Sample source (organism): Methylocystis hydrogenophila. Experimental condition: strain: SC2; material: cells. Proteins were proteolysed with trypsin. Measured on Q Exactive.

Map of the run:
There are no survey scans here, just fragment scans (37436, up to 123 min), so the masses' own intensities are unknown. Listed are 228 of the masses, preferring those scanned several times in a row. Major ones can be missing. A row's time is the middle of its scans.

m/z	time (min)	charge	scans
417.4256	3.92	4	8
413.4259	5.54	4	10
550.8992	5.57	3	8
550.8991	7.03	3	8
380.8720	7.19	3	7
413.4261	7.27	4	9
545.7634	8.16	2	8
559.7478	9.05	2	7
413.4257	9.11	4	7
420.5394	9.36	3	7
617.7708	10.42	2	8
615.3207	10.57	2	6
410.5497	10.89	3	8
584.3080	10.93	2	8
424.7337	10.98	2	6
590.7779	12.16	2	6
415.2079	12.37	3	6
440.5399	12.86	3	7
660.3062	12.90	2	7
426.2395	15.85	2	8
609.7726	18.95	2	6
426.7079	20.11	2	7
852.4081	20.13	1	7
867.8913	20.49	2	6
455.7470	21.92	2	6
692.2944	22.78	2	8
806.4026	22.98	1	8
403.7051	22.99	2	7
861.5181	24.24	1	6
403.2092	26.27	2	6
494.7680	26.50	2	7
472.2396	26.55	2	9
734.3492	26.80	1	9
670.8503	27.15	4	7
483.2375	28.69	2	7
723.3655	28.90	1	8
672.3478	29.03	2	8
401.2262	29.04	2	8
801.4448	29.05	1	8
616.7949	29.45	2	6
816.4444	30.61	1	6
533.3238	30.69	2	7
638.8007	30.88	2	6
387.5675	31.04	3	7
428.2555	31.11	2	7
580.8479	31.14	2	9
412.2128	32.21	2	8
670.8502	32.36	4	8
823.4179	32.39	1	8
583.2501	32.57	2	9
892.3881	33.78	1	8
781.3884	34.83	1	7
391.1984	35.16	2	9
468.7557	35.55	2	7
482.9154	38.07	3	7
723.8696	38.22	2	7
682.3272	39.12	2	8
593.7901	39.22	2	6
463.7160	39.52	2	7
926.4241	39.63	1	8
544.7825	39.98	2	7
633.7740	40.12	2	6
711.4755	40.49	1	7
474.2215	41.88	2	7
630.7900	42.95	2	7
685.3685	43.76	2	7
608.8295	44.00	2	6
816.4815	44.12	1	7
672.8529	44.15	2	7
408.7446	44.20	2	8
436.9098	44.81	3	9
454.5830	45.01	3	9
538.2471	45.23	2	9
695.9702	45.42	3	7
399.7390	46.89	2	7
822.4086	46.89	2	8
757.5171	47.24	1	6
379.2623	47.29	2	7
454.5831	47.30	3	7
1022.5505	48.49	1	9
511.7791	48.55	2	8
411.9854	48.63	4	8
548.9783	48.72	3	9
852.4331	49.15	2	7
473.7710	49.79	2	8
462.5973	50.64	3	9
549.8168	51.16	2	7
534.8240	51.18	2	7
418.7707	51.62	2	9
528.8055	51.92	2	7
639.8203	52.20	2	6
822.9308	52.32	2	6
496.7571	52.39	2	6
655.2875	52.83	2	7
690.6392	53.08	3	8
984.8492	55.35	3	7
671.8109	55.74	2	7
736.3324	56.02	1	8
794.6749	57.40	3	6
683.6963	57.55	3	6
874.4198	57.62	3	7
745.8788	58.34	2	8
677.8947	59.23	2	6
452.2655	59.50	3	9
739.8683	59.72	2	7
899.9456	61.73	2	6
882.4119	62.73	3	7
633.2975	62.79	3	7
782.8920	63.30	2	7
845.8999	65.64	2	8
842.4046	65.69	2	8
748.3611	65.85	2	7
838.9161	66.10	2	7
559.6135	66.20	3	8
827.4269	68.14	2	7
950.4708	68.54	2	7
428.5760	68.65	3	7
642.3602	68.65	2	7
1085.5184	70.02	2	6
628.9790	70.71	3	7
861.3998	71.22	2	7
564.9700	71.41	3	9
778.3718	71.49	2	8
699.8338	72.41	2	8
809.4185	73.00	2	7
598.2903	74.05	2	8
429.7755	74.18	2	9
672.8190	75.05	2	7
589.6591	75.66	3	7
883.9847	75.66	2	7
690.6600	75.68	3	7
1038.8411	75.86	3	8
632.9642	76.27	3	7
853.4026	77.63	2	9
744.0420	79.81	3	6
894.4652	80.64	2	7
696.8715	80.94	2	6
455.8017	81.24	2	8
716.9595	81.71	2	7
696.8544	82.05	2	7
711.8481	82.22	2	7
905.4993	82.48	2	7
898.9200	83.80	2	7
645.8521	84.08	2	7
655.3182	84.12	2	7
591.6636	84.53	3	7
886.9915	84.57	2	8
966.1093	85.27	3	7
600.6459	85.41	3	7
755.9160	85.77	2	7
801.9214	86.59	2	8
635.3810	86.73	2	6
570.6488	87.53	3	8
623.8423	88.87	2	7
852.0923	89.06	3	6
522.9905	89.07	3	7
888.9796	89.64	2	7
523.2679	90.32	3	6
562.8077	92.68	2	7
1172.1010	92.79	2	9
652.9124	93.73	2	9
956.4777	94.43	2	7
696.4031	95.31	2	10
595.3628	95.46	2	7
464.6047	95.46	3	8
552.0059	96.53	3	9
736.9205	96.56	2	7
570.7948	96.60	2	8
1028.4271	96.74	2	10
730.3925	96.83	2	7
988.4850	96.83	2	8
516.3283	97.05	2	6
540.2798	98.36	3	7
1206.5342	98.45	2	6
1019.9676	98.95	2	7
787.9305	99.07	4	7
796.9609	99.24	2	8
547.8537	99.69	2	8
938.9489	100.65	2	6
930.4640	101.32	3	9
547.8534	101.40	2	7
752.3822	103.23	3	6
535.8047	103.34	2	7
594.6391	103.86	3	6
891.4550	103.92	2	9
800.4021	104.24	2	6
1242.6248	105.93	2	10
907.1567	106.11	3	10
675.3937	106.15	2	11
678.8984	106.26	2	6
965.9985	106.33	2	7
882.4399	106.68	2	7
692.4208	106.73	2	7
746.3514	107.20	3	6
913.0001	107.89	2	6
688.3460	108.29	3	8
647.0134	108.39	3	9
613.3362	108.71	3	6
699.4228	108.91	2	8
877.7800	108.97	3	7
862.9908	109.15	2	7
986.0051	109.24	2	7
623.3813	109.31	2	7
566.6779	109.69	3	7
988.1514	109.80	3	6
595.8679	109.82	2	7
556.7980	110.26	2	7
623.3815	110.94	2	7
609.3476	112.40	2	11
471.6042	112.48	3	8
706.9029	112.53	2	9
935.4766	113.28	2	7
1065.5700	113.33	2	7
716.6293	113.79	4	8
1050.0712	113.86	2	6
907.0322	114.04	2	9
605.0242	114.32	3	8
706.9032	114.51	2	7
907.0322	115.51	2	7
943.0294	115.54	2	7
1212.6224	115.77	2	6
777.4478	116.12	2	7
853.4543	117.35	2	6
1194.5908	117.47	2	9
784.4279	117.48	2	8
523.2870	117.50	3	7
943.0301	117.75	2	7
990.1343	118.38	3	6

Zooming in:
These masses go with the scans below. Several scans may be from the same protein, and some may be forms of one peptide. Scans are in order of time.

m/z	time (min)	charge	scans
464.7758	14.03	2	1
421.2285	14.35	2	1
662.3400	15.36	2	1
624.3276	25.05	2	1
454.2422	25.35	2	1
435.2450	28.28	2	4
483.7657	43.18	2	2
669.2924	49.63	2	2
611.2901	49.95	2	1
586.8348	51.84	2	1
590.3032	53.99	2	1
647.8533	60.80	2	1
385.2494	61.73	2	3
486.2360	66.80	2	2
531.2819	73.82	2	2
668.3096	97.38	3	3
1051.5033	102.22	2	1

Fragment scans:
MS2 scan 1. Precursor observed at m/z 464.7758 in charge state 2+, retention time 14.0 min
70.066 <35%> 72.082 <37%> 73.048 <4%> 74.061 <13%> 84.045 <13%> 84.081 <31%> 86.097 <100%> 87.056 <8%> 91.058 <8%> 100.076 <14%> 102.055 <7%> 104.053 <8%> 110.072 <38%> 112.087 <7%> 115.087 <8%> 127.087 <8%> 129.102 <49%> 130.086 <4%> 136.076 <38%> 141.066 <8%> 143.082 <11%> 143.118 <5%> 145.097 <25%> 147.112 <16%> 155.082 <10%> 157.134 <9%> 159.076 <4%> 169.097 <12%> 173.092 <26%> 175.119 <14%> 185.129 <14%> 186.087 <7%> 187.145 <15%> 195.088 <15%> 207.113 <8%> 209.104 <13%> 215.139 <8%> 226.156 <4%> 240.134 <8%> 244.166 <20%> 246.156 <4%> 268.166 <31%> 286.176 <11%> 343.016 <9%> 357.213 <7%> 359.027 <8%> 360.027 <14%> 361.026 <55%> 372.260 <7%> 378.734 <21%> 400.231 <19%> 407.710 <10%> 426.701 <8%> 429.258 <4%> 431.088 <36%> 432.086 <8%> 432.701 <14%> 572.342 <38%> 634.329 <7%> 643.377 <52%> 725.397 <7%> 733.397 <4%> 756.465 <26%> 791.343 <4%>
Suggested sequence: ATLAAEKPK 0.99
Protein: a variant or close relative of Transketolase (tkt, A0ABX6EL86, Methylocystis rosea)
Peak labels: 70.066 (immonium P), 74.061 (immonium T), 84.045 (immonium E-H2O), 84.081 (immonium K-NH3), 86.097 (immonium L/I), 102.055 (immonium E), 129.102 (y1-H2O), 130.086 (y1-NH3), 145.097 (a2), 147.112 (y1), 155.082 (b2-H2O), 173.092 (b2), 226.156 (y2-H2O), 244.166 (y2), 268.166 (b3-H2O), 286.176 (b3), 357.213 (b4), 372.260 (y3), 378.734 (y7 2+), 429.258 (y8 2+), 572.342 (y5), 643.377 (y6), 756.465 (y7)

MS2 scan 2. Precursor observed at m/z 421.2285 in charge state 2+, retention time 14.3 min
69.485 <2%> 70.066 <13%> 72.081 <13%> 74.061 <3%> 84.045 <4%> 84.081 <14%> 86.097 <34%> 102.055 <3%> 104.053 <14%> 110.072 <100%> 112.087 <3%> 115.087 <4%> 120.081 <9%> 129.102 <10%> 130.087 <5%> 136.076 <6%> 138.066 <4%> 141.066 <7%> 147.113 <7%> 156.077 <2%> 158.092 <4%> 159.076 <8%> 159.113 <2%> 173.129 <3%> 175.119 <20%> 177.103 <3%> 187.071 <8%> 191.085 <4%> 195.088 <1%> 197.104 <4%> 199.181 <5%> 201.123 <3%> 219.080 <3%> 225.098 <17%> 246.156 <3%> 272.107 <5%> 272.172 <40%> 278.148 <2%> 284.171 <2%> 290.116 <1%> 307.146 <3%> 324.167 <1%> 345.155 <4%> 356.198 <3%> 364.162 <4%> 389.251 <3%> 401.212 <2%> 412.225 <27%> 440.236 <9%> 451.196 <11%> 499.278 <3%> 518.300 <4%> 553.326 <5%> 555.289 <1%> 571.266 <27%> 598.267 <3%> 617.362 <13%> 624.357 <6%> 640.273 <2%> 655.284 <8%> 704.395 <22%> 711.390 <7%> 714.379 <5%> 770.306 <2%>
Suggested sequence: HSVETLR 0.99
Protein: Efflux RND transporter permease subunit (EHO51_18580, A0A3G8MCB0, Methylocystis rosea)
Peak labels: 72.081 (immonium V), 74.061 (immonium T), 84.045 (immonium E-H2O), 86.097 (immonium L/I), 102.055 (immonium E), 110.072 (immonium H), 112.087 (immonium R-NH3), 158.092 (y1-NH3), 175.119 (y1), 197.104 (a2), 225.098 (b2), 324.167 (b3), 389.251 (y3), 412.225 (p-H2O 2+), 617.362 (y5), 704.395 (y6)

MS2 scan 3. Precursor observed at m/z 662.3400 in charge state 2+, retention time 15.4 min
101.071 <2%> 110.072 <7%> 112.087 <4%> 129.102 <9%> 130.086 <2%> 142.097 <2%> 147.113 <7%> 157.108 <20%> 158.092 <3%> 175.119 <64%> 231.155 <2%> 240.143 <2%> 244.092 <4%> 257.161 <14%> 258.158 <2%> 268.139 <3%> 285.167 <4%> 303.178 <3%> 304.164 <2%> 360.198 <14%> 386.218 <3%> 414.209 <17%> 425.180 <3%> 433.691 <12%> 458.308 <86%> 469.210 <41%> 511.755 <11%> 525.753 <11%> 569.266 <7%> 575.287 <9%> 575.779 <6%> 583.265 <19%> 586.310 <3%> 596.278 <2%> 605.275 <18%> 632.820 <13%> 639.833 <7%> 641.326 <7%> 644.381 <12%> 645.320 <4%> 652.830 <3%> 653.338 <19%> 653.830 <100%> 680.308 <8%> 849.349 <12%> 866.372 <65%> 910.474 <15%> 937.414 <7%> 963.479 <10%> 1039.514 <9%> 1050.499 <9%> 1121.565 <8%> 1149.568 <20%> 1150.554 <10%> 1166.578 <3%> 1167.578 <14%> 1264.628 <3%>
Suggested sequence: RQEHEADAIVR 0.99
Protein: DUF47 domain-containing protein (EHO51_07020, A0A3G8M4D1, Methylocystis rosea)
Peak labels: 101.071 (immonium Q), 110.072 (immonium H), 112.087 (immonium R-NH3), 157.108 (y1-H2O), 158.092 (y1-NH3), 175.119 (y1), 257.161 (y2-NH3), 268.139 (b2-NH3), 285.167 (b2), 386.218 (a3), 414.209 (b3), 425.180 (b7-NH3 2+), 433.691 (b7 2+), 458.308 (y4), 469.210 (b8 2+), 525.753 (b9 2+), 575.287 (b10 2+), 575.779 (y10-NH3 2+), 653.338 (p-H2O 2+), 653.830 (p-NH3 2+), 680.308 (b5), 849.349 (b7-NH3), 866.372 (b7), 910.474 (y8), 937.414 (b8), 1039.514 (y9), 1050.499 (b9), 1121.565 (a10), 1149.568 (b10), 1150.554 (y10-NH3), 1167.578 (y10)

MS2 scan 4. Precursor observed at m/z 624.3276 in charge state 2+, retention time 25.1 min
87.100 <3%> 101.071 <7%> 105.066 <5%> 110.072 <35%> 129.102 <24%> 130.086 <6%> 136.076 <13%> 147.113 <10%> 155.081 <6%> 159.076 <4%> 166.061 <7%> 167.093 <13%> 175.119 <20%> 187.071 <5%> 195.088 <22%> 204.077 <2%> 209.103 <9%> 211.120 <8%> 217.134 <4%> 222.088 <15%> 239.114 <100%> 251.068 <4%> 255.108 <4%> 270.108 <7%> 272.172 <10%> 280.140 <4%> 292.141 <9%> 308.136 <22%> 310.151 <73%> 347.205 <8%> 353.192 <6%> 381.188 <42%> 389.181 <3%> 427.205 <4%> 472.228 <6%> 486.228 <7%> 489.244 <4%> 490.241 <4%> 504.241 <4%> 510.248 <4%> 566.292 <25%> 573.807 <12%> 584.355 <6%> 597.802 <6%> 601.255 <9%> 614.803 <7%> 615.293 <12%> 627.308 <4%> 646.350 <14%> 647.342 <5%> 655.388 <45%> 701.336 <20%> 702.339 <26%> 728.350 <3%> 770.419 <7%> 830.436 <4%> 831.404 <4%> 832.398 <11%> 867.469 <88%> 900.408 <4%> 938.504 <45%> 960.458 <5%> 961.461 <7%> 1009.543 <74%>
Suggested sequence: THAAPDAPIGAAR 0.99
Protein: Molybdopterin converting factor subunit 1 (moaD, A0A3G8M6K0, Methylocystis rosea)
Peak labels: 110.072 (immonium H), 159.076 (internal-DA-CO), 175.119 (y1), 187.071 (internal-DA), 209.103 (internal-HA), 211.120 (a2), 239.114 (b2), 280.140 (internal-HAA), 292.141 (b3-H2O), 310.151 (b3), 353.192 (a4), 381.188 (b4), 573.807 (y12 2+), 584.355 (y6), 655.388 (y7), 770.419 (y8), 867.469 (y9), 938.504 (y10), 1009.543 (y11)

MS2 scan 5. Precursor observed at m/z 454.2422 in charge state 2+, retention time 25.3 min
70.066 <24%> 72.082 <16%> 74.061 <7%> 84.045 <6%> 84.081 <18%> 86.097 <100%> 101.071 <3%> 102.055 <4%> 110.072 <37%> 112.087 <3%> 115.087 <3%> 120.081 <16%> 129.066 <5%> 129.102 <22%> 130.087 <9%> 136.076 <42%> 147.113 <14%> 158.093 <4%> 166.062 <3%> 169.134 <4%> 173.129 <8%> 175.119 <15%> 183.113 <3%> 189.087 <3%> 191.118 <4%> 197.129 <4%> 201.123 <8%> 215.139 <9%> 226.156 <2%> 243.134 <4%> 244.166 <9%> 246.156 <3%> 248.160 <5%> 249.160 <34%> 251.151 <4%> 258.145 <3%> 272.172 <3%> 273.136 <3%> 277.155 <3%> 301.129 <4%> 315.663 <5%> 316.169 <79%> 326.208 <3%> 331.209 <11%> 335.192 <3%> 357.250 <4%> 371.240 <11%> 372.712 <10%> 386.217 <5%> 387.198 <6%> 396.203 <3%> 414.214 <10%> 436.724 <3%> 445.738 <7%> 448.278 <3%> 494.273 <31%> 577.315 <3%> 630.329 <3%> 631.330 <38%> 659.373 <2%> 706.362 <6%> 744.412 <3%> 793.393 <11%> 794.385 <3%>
Suggested sequence: YIHYGVR 0.95
Protein: Transketolase (tkt, A0ABX6EL86, Methylocystis rosea)
Peak labels: 72.082 (immonium V), 86.097 (immonium L/I), 110.072 (immonium H), 112.087 (immonium R-NH3), 136.076 (immonium Y), 158.093 (y1-NH3), 175.119 (y1), 249.160 (a2), 251.151 (internal-IH), 273.136 (internal-HY-CO), 277.155 (b2), 301.129 (internal-HY), 316.169 (y5 2+), 331.209 (y3), 372.712 (y6 2+), 386.217 (a3), 396.203 (b3-H2O), 414.214 (b3), 494.273 (y4), 631.330 (y5), 744.412 (y6)

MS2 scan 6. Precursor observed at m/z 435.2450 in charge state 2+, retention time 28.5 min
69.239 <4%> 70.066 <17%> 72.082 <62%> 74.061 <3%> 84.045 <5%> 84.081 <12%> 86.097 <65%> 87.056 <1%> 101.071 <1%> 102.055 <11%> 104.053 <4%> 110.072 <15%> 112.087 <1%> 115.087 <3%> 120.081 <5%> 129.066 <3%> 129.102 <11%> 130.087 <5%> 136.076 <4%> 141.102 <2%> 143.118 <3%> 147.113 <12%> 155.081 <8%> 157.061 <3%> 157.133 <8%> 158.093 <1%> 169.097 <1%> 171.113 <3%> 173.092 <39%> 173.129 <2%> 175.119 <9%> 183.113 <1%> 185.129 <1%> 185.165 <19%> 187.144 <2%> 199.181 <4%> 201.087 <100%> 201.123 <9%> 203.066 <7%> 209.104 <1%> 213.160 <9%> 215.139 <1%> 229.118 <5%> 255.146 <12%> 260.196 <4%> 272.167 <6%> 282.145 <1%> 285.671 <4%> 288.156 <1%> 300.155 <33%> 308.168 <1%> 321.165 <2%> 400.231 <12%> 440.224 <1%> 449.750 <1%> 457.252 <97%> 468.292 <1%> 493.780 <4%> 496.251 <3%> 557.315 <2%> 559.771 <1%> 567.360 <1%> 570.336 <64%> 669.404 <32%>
Suggested sequence: AEVLGGAPR 0.99
Protein: Transketolase (tkt, A0ABX6EL86, Methylocystis rosea)
Peak labels: 70.066 (immonium P), 72.082 (immonium V), 84.045 (immonium E-H2O), 86.097 (immonium L/I), 101.071 (internal-GA-CO), 102.055 (immonium E), 112.087 (immonium R-NH3), 129.066 (internal-GA), 141.102 (internal-AP-CO), 143.118 (internal-LG-CO), 158.093 (y1-NH3), 169.097 (internal-AP), 171.113 (internal-LG), 173.092 (a2), 175.119 (y1), 185.165 (internal-VL-CO), 201.087 (b2), 201.123 (internal-EV-CO), 213.160 (internal-VL), 229.118 (internal-EV), 255.146 (y2-NH3), 282.145 (b3-H2O), 285.671 (y6 2+), 300.155 (b3), 400.231 (y4), 440.224 (y5-NH3), 457.252 (y5), 570.336 (y6), 669.404 (y7)

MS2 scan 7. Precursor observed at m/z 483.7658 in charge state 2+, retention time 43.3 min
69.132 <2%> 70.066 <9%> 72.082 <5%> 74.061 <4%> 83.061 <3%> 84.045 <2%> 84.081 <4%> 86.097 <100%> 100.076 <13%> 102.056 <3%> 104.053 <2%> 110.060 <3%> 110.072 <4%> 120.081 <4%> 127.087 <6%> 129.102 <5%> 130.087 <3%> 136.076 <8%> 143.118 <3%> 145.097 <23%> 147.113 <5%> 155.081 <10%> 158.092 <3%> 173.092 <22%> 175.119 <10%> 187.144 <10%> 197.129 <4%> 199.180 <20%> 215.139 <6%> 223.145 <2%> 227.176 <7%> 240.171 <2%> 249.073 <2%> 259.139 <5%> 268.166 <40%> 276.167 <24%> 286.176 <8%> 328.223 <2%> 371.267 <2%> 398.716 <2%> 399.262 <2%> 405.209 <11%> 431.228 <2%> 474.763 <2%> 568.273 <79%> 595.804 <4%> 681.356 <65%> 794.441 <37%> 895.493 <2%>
Suggested sequence: ATLLYETR 0.99
Protein: DUF47 domain-containing protein (EHO51_07020, A0A3G8M4D1, Methylocystis rosea)
Peak labels: 74.061 (immonium T), 84.045 (immonium E-H2O), 86.097 (immonium L/I), 102.056 (immonium E), 136.076 (immonium Y), 145.097 (a2), 155.081 (b2-H2O), 158.092 (y1-NH3), 173.092 (b2), 175.119 (y1), 187.144 (internal-TL-CO), 197.129 (internal-TL-H2O), 199.180 (internal-LL-CO), 215.139 (internal-TL), 227.176 (internal-LL), 259.139 (y2-NH3), 268.166 (b3-H2O), 276.167 (y2), 286.176 (b3), 328.223 (internal-TLL), 371.267 (a4), 399.262 (b4), 405.209 (y3), 474.763 (p-H2O 2+), 568.273 (y4), 681.356 (y5), 794.441 (y6), 895.493 (y7)

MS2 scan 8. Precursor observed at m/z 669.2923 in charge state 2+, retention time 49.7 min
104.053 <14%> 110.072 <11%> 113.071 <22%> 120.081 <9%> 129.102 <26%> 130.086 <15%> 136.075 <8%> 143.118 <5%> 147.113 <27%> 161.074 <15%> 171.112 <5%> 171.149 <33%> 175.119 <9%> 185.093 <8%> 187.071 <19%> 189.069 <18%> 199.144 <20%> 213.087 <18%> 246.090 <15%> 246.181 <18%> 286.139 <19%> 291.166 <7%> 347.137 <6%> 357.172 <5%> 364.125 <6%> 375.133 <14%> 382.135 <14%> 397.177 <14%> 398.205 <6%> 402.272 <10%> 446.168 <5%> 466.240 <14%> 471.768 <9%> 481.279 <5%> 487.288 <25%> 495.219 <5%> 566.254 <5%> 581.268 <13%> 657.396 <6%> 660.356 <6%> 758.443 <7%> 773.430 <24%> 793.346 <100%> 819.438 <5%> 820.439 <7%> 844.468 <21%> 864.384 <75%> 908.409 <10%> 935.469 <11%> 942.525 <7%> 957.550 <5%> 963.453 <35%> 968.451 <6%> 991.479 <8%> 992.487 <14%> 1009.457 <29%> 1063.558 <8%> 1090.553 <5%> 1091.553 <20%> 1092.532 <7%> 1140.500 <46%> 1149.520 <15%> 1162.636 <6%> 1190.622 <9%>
Suggested sequence: GMGEVAPDDFSGR 0.99
Protein: a variant or close relative of Transketolase (tkt, A0ABX6EL86, Methylocystis rosea)
Peak labels: 104.053 (immonium M), 120.081 (immonium F), 161.074 (a2), 175.119 (y1), 189.069 (b2), 246.090 (b3), 286.139 (internal-GEV), 347.137 (a4), 375.133 (b4), 397.177 (y7 2+), 466.240 (y4), 566.254 (y11-H2O 2+), 581.268 (y5), 793.346 (y7), 864.384 (y8), 963.453 (y9), 1149.520 (y11)
Looks chimeric with: RYSALIDDGVVK (2+), giving 147.113 (y1), 246.181 (y2), 402.272 (y4), 819.438 (b7), 991.479 (b9), 1090.553 (b10)

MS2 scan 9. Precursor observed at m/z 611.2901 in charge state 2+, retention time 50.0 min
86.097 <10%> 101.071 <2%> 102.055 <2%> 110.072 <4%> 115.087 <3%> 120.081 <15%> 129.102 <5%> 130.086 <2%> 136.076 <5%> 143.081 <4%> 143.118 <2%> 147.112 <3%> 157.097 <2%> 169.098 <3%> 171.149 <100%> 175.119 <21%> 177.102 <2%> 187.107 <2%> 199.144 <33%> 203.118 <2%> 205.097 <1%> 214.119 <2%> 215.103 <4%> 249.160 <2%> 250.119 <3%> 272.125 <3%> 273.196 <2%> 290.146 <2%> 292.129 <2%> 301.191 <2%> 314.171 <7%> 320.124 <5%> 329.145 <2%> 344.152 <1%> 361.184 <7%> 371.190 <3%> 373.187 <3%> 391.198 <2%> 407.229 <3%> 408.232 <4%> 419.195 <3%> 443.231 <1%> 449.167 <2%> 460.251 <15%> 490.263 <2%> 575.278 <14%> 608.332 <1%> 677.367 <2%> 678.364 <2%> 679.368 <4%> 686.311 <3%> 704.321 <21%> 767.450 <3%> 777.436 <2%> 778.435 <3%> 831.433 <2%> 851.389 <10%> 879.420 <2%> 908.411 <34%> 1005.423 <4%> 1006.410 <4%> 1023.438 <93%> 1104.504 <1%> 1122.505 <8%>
Suggested sequence: VVDGFEDVADR 0.99
Protein: DUF47 domain-containing protein (EHO51_07020, A0A3G8M4D1, Methylocystis rosea)
Peak labels: 102.055 (immonium E), 120.081 (immonium F), 171.149 (a2), 175.119 (y1), 177.102 (internal-GF-CO), 187.107 (internal-VD-CO), 199.144 (b2), 205.097 (internal-GF), 215.103 (internal-VD), 272.125 (internal-VDG), 290.146 (y2), 314.171 (b3), 320.124 (internal-DGF), 344.152 (y3-NH3), 361.184 (y3), 371.190 (b4), 419.195 (internal-VDGF), 449.167 (internal-DGFE), 460.251 (y4), 575.278 (y5), 686.311 (y6-H2O), 704.321 (y6), 851.389 (y7), 908.411 (y8), 1005.423 (y9-H2O), 1006.410 (y9-NH3), 1023.438 (y9), 1104.504 (y10-H2O), 1122.505 (y10)

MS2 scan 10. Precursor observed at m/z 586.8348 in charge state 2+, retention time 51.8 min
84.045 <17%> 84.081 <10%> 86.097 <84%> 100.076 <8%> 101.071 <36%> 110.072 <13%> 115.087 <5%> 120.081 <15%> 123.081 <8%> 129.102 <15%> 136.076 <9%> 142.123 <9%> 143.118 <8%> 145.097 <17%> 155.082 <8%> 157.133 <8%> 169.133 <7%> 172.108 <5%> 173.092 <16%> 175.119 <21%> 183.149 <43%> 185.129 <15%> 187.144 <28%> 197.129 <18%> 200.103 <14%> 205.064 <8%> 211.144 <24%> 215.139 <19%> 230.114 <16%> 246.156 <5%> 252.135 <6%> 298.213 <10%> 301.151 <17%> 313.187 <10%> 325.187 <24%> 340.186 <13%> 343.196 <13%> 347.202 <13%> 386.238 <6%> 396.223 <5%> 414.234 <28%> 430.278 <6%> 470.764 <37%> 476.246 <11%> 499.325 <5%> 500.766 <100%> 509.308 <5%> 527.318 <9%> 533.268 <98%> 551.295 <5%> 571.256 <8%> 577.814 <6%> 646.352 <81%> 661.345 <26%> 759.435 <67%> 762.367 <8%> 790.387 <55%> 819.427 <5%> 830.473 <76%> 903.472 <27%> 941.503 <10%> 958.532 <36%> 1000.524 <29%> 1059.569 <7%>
Suggested sequence: LTQALLGEATR 0.99
Protein: Biopolymer transport protein ExbB (exbB, A0A3G8M8V0, Methylocystis rosea)
Peak labels: 84.045 (immonium E-H2O), 86.097 (immonium L/I), 101.071 (immonium Q), 145.097 (internal-AT-CO), 155.082 (internal-AT-H2O), 157.133 (internal-AL-CO), 172.108 (internal-QA-CO), 173.092 (internal-AT), 175.119 (y1), 185.129 (internal-AL), 187.144 (a2), 197.129 (b2-H2O), 200.103 (internal-QA), 215.139 (b2), 230.114 (internal-TQ), 298.213 (internal-ALL), 301.151 (internal-TQA), 313.187 (internal-QAL), 325.187 (b3-H2O), 343.196 (b3), 347.202 (y3), 386.238 (a4), 396.223 (b4-H2O), 414.234 (b4), 470.764 (y9-H2O 2+), 476.246 (y4), 499.325 (a5), 509.308 (b5-H2O), 527.318 (b5), 533.268 (y5), 646.352 (y6), 759.435 (y7), 830.473 (y8), 941.503 (y9-NH3), 958.532 (y9), 1059.569 (y10)

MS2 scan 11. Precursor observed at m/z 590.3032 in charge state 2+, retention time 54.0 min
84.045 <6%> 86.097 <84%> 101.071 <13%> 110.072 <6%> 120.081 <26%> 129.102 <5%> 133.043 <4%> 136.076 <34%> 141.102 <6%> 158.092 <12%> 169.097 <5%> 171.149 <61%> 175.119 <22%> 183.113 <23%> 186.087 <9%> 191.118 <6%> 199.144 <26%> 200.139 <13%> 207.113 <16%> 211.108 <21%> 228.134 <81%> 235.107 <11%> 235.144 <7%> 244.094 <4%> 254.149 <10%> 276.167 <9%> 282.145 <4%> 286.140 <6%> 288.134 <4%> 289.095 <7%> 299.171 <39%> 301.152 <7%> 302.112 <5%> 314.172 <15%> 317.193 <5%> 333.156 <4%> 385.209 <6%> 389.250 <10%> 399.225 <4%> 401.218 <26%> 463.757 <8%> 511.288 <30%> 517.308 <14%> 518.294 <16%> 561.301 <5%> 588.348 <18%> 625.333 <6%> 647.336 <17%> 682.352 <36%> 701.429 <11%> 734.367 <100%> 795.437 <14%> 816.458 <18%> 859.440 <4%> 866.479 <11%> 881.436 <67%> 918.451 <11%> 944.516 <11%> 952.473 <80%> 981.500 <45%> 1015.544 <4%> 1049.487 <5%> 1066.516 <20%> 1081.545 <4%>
Suggested sequence: LNAFSEEITR 0.99
Protein: DUF47 domain-containing protein (EHO51_07020, A0A3G8M4D1, Methylocystis rosea)
Peak labels: 84.045 (immonium E-H2O), 86.097 (immonium L/I), 120.081 (immonium F), 158.092 (y1-NH3), 175.119 (y1), 186.087 (internal-NA), 200.139 (a2), 207.113 (internal-FS-CO), 211.108 (b2-NH3), 228.134 (b2), 235.107 (internal-FS), 276.167 (y2), 282.145 (b3-NH3), 299.171 (b3), 333.156 (internal-NAF), 389.250 (y3), 518.294 (y4), 647.336 (y5), 734.367 (y6), 881.436 (y7), 952.473 (y8), 1049.487 (y9-NH3), 1066.516 (y9)

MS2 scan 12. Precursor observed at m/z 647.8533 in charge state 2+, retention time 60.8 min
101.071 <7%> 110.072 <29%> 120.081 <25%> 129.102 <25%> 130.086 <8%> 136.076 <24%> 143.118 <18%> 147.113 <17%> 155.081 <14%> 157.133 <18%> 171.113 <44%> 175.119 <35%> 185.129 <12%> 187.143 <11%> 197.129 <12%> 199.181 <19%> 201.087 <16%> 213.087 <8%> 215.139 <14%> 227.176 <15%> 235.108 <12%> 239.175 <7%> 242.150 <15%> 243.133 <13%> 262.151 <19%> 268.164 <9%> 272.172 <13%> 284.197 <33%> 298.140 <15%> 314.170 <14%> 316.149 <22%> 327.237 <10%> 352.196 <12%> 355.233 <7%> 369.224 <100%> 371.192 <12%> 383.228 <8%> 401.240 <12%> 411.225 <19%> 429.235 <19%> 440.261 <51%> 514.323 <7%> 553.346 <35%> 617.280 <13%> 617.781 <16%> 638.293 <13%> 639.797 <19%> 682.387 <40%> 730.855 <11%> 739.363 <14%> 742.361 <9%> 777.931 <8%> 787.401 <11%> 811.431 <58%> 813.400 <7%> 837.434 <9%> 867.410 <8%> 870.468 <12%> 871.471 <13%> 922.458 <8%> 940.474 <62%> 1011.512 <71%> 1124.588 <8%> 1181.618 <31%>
Suggested sequence: IGLAEEEIAPPR 0.99
Protein: Molybdopterin converting factor subunit 1 (moaD, A0A3G8M6K0, Methylocystis rosea)
Peak labels: 143.118 (a2), 157.133 (internal-LA-CO), 171.113 (b2), 175.119 (y1), 185.129 (internal-LA), 201.087 (internal-AE), 215.139 (internal-EI-CO), 242.150 (internal-GLA), 243.133 (internal-EI), 272.172 (y2), 284.197 (b3), 314.170 (internal-LAE), 327.237 (a4), 352.196 (y3-NH3), 355.233 (b4), 369.224 (y3), 371.192 (internal-GLAE), 411.225 (internal-EIAP), 440.261 (y4), 553.346 (y5), 682.387 (y6), 742.361 (b7), 811.431 (y7), 837.434 (b8-H2O), 922.458 (y8-H2O), 940.474 (y8), 1011.512 (y9), 1124.588 (y10), 1181.618 (y11)

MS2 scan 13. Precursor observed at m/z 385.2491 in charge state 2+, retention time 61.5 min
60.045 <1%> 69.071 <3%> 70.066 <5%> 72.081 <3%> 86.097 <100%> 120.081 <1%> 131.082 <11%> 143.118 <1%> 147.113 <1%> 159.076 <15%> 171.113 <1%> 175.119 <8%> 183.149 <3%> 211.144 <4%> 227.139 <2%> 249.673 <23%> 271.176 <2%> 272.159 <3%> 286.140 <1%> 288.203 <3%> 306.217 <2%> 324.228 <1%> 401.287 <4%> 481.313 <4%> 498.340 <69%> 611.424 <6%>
Suggested sequence: SAIPLLR 0.99
Protein: DUF47 domain-containing protein (EHO51_07020, A0A3G8M4D1, Methylocystis rosea)
Peak labels: 60.045 (a1), 70.066 (immonium P), 86.097 (immonium L/I), 131.082 (a2), 159.076 (b2), 175.119 (y1), 183.149 (internal-IP-CO), 211.144 (internal-IP), 249.673 (y4 2+), 271.176 (y2-NH3), 272.159 (b3), 288.203 (y2), 306.217 (y5 2+), 324.228 (internal-IPL), 401.287 (y3), 481.313 (y4-NH3), 498.340 (y4), 611.424 (y5)

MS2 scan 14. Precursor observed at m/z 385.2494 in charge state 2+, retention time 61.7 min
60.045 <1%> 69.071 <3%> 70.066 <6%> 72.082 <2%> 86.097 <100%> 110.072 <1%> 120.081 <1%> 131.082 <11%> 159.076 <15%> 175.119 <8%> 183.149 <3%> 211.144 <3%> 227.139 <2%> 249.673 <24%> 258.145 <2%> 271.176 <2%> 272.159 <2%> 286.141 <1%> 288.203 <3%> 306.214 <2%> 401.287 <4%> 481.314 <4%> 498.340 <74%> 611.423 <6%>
The same precursor as scan 13 and at about the same time. The peaks in common include that scan's b3, y1, y2, y3, y4, y4 2+, y5 and y5 2+.
Suggested sequence: SAIPLLR 0.99
Protein: DUF47 domain-containing protein (EHO51_07020, A0A3G8M4D1, Methylocystis rosea)
Peak labels: 60.045 (a1), 70.066 (immonium P), 86.097 (immonium L/I), 131.082 (a2), 159.076 (b2), 175.119 (y1), 183.149 (internal-IP-CO), 211.144 (internal-IP), 249.673 (y4 2+), 271.176 (y2-NH3), 272.159 (b3), 288.203 (y2), 306.214 (y5 2+), 401.287 (y3), 481.314 (y4-NH3), 498.340 (y4), 611.423 (y5)

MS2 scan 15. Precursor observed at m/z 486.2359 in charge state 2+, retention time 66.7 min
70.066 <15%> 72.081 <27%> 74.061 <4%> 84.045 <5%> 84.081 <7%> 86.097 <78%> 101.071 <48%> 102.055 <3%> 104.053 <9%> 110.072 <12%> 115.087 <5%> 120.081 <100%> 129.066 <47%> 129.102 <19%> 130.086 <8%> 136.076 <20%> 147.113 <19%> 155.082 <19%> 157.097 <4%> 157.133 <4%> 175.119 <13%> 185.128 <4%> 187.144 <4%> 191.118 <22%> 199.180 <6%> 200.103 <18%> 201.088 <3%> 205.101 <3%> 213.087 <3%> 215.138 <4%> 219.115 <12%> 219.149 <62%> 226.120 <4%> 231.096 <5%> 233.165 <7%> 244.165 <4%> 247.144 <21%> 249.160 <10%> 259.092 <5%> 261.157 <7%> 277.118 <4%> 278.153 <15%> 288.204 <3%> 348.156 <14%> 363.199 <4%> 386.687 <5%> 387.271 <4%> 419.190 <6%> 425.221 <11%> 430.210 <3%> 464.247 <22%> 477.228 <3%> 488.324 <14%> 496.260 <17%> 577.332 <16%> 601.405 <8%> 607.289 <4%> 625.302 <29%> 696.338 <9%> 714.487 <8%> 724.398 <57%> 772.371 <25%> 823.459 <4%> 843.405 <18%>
Suggested sequence: unidentified

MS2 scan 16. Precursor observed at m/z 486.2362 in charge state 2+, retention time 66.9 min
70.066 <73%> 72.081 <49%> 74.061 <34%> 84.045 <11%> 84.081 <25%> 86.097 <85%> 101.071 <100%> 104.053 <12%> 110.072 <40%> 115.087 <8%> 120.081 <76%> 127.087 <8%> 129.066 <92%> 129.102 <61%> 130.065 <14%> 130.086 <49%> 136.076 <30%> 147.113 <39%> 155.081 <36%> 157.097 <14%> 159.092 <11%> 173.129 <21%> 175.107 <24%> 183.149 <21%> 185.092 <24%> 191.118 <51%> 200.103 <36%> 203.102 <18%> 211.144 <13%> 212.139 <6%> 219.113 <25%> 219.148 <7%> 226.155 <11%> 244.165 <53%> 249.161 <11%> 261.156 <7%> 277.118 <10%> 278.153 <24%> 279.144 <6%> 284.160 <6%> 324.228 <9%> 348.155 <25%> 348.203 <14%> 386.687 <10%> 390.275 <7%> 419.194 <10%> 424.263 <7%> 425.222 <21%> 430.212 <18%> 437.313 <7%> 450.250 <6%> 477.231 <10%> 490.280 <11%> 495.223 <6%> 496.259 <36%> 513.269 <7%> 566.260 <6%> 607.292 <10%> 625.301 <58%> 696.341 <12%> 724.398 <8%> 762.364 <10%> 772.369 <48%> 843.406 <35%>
Suggested sequence: no reliable match

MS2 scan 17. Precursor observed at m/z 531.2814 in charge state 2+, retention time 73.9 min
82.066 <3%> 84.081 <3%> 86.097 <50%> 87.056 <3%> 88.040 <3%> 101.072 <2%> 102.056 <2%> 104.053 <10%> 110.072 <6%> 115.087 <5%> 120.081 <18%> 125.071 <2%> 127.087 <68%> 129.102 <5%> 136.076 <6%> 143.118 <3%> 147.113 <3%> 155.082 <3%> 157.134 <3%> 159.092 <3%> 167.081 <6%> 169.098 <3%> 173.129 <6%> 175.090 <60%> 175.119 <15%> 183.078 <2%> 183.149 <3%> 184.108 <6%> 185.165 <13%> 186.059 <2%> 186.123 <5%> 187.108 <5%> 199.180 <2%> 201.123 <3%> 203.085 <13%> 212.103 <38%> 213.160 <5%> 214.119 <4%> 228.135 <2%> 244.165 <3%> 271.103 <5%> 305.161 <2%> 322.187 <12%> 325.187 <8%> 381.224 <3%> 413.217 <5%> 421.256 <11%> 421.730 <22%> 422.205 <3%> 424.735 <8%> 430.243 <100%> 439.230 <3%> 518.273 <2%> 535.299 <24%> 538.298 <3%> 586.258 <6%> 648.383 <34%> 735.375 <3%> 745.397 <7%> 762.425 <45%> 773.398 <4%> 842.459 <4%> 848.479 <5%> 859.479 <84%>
Suggested sequence: AMPNLNVFR 0.99
Protein: a variant or close relative of Transketolase (tkt, A0ABX6EL86, Methylocystis rosea)
Peak labels: 86.097 (immonium L/I), 87.056 (immonium N), 104.053 (immonium M), 120.081 (immonium F), 175.090 (a2), 175.119 (y1), 184.108 (internal-PN-CO), 186.123 (internal-NV-CO), 203.085 (b2), 212.103 (internal-PN), 214.119 (internal-NV), 228.135 (internal-NL), 305.161 (y2-NH3), 322.187 (y2), 325.187 (internal-PNL), 421.256 (y3), 421.730 (y7-NH3 2+), 430.243 (y7 2+), 439.230 (internal-PNLN), 518.273 (y4-NH3), 535.299 (y4), 538.298 (internal-PNLNV), 648.383 (y5), 745.397 (y6-NH3), 762.425 (y6), 842.459 (y7-NH3), 859.479 (y7)

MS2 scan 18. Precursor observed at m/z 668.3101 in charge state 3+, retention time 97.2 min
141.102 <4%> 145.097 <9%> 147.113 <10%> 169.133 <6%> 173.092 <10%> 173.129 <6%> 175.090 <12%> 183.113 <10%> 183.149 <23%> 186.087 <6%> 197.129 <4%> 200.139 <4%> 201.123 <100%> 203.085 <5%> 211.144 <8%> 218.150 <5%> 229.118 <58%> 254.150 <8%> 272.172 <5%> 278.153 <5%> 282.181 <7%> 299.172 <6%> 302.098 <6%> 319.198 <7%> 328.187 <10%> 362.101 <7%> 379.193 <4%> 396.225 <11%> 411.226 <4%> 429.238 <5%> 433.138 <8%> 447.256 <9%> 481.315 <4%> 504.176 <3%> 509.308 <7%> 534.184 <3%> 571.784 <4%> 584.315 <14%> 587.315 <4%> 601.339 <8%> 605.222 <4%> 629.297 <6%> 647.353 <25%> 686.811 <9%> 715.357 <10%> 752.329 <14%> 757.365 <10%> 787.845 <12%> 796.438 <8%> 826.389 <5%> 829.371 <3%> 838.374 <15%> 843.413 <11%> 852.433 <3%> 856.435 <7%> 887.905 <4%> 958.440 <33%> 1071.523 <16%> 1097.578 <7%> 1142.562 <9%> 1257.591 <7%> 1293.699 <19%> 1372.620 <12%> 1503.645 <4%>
Suggested sequence: DLVTAMDDAIDQMHQTAK 0.99
Protein: DUF47 domain-containing protein (EHO51_07020, A0A3G8M4D1, Methylocystis rosea)
Peak labels: 145.097 (internal-TA-CO), 147.113 (y1), 173.092 (internal-TA), 175.090 (internal-AM-CO), 200.139 (y2-H2O), 201.123 (a2), 203.085 (internal-AM), 218.150 (y2), 229.118 (b2), 302.098 (internal-DDA), 319.198 (y3), 328.187 (b3), 362.101 (internal-MDD), 411.226 (b4-H2O), 429.238 (b4), 433.138 (internal-AMDD), 447.256 (y4), 571.784 (y10 2+), 584.315 (y5), 629.297 (y11 2+), 686.811 (y12 2+), 715.357 (y6), 752.329 (y13 2+), 787.845 (y14 2+), 826.389 (y7-NH3), 829.371 (y15-H2O 2+), 838.374 (y15 2+), 843.413 (y7), 887.905 (y16 2+), 958.440 (y8), 1071.523 (y9), 1142.562 (y10), 1257.591 (y11), 1372.620 (y12), 1503.645 (y13)

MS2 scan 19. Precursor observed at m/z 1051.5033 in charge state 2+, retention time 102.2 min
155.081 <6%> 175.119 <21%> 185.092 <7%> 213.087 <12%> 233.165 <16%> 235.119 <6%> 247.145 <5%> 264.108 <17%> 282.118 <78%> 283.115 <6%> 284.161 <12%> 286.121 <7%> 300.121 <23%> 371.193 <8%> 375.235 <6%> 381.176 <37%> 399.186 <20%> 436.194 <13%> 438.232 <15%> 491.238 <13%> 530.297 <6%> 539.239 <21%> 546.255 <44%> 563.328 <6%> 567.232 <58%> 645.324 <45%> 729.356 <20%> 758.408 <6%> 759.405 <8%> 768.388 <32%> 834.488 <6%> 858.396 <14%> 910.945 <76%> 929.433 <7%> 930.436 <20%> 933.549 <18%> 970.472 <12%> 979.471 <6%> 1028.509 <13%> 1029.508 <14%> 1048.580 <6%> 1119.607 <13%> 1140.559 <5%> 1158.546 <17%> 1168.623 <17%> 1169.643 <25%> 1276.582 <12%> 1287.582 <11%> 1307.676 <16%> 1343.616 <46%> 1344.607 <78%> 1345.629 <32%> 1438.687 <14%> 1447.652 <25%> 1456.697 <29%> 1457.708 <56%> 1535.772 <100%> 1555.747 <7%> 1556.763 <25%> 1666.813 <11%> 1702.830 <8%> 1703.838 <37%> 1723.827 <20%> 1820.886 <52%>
Suggested sequence: SGHPGMPMGMADVATVLFQR 0.99
Protein: a variant or close relative of Transketolase (tkt, A0ABX6EL86, Methylocystis rosea)
Peak labels: 175.119 (y1), 264.108 (b3-H2O), 282.118 (b3), 286.121 (internal-PGM), 436.194 (b5), 539.239 (a6), 563.328 (y4), 567.232 (b6), 768.388 (y14 2+), 834.488 (y7), 910.945 (y17 2+), 933.549 (y8), 970.472 (y18-H2O 2+), 979.471 (y18 2+), 1048.580 (y9), 1119.607 (y10), 1307.676 (y12), 1535.772 (y14), 1666.813 (y15), 1723.827 (y16), 1820.886 (y17)

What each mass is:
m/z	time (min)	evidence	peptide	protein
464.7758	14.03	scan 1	ATLAAEKPK	a variant or close relative of tkt
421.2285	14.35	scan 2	HSVETLR	Efflux RND transporter permease subunit (A0A3G8MCB0)
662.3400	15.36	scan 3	RQEHEADAIVR	DUF47 domain-containing protein (A0A3G8M4D1)
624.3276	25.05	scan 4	THAAPDAPIGAAR	moaD
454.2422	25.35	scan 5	YIHYGVR	tkt
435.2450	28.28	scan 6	AEVLGGAPR	tkt
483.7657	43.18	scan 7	ATLLYETR	DUF47 domain-containing protein (A0A3G8M4D1)
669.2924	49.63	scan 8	GMGEVAPDDFSGR	a variant or close relative of tkt
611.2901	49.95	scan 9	VVDGFEDVADR	DUF47 domain-containing protein (A0A3G8M4D1)
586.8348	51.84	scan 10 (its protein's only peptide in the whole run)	LTQALLGEATR	exbB (rests on one peptide)
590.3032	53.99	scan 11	LNAFSEEITR	DUF47 domain-containing protein (A0A3G8M4D1)
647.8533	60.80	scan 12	IGLAEEEIAPPR	moaD
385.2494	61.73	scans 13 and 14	SAIPLLR	DUF47 domain-containing protein (A0A3G8M4D1)
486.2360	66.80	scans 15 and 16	not assigned	-
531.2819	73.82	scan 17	AMPNLNVFR	a variant or close relative of tkt
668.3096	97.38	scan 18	DLVTAMDDAIDQMHQTAK	DUF47 domain-containing protein (A0A3G8M4D1)
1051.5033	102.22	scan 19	SGHPGMPMGMADVATVLFQR	a variant or close relative of tkt

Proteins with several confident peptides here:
- Scans 1, 5, 6, 8, 17 and 19: 6 peptides of Transketolase (tkt, A0ABX6EL86, Methylocystis rosea) or of its close relatives.
- Scans 3, 7, 9, 11, 13, 14 and 18: 6 peptides of DUF47 domain-containing protein (EHO51_07020, A0A3G8M4D1, Methylocystis rosea). These scans cover residues 52-62, 83-108, 130-136, 145-154 and 195-205 of its 214 residues.
- Scans 4 and 12: 2 peptides of Molybdopterin converting factor subunit 1 (moaD, A0A3G8M6K0, Methylocystis rosea). These scans cover residues 13-24 and 60-72 of its 83 residues.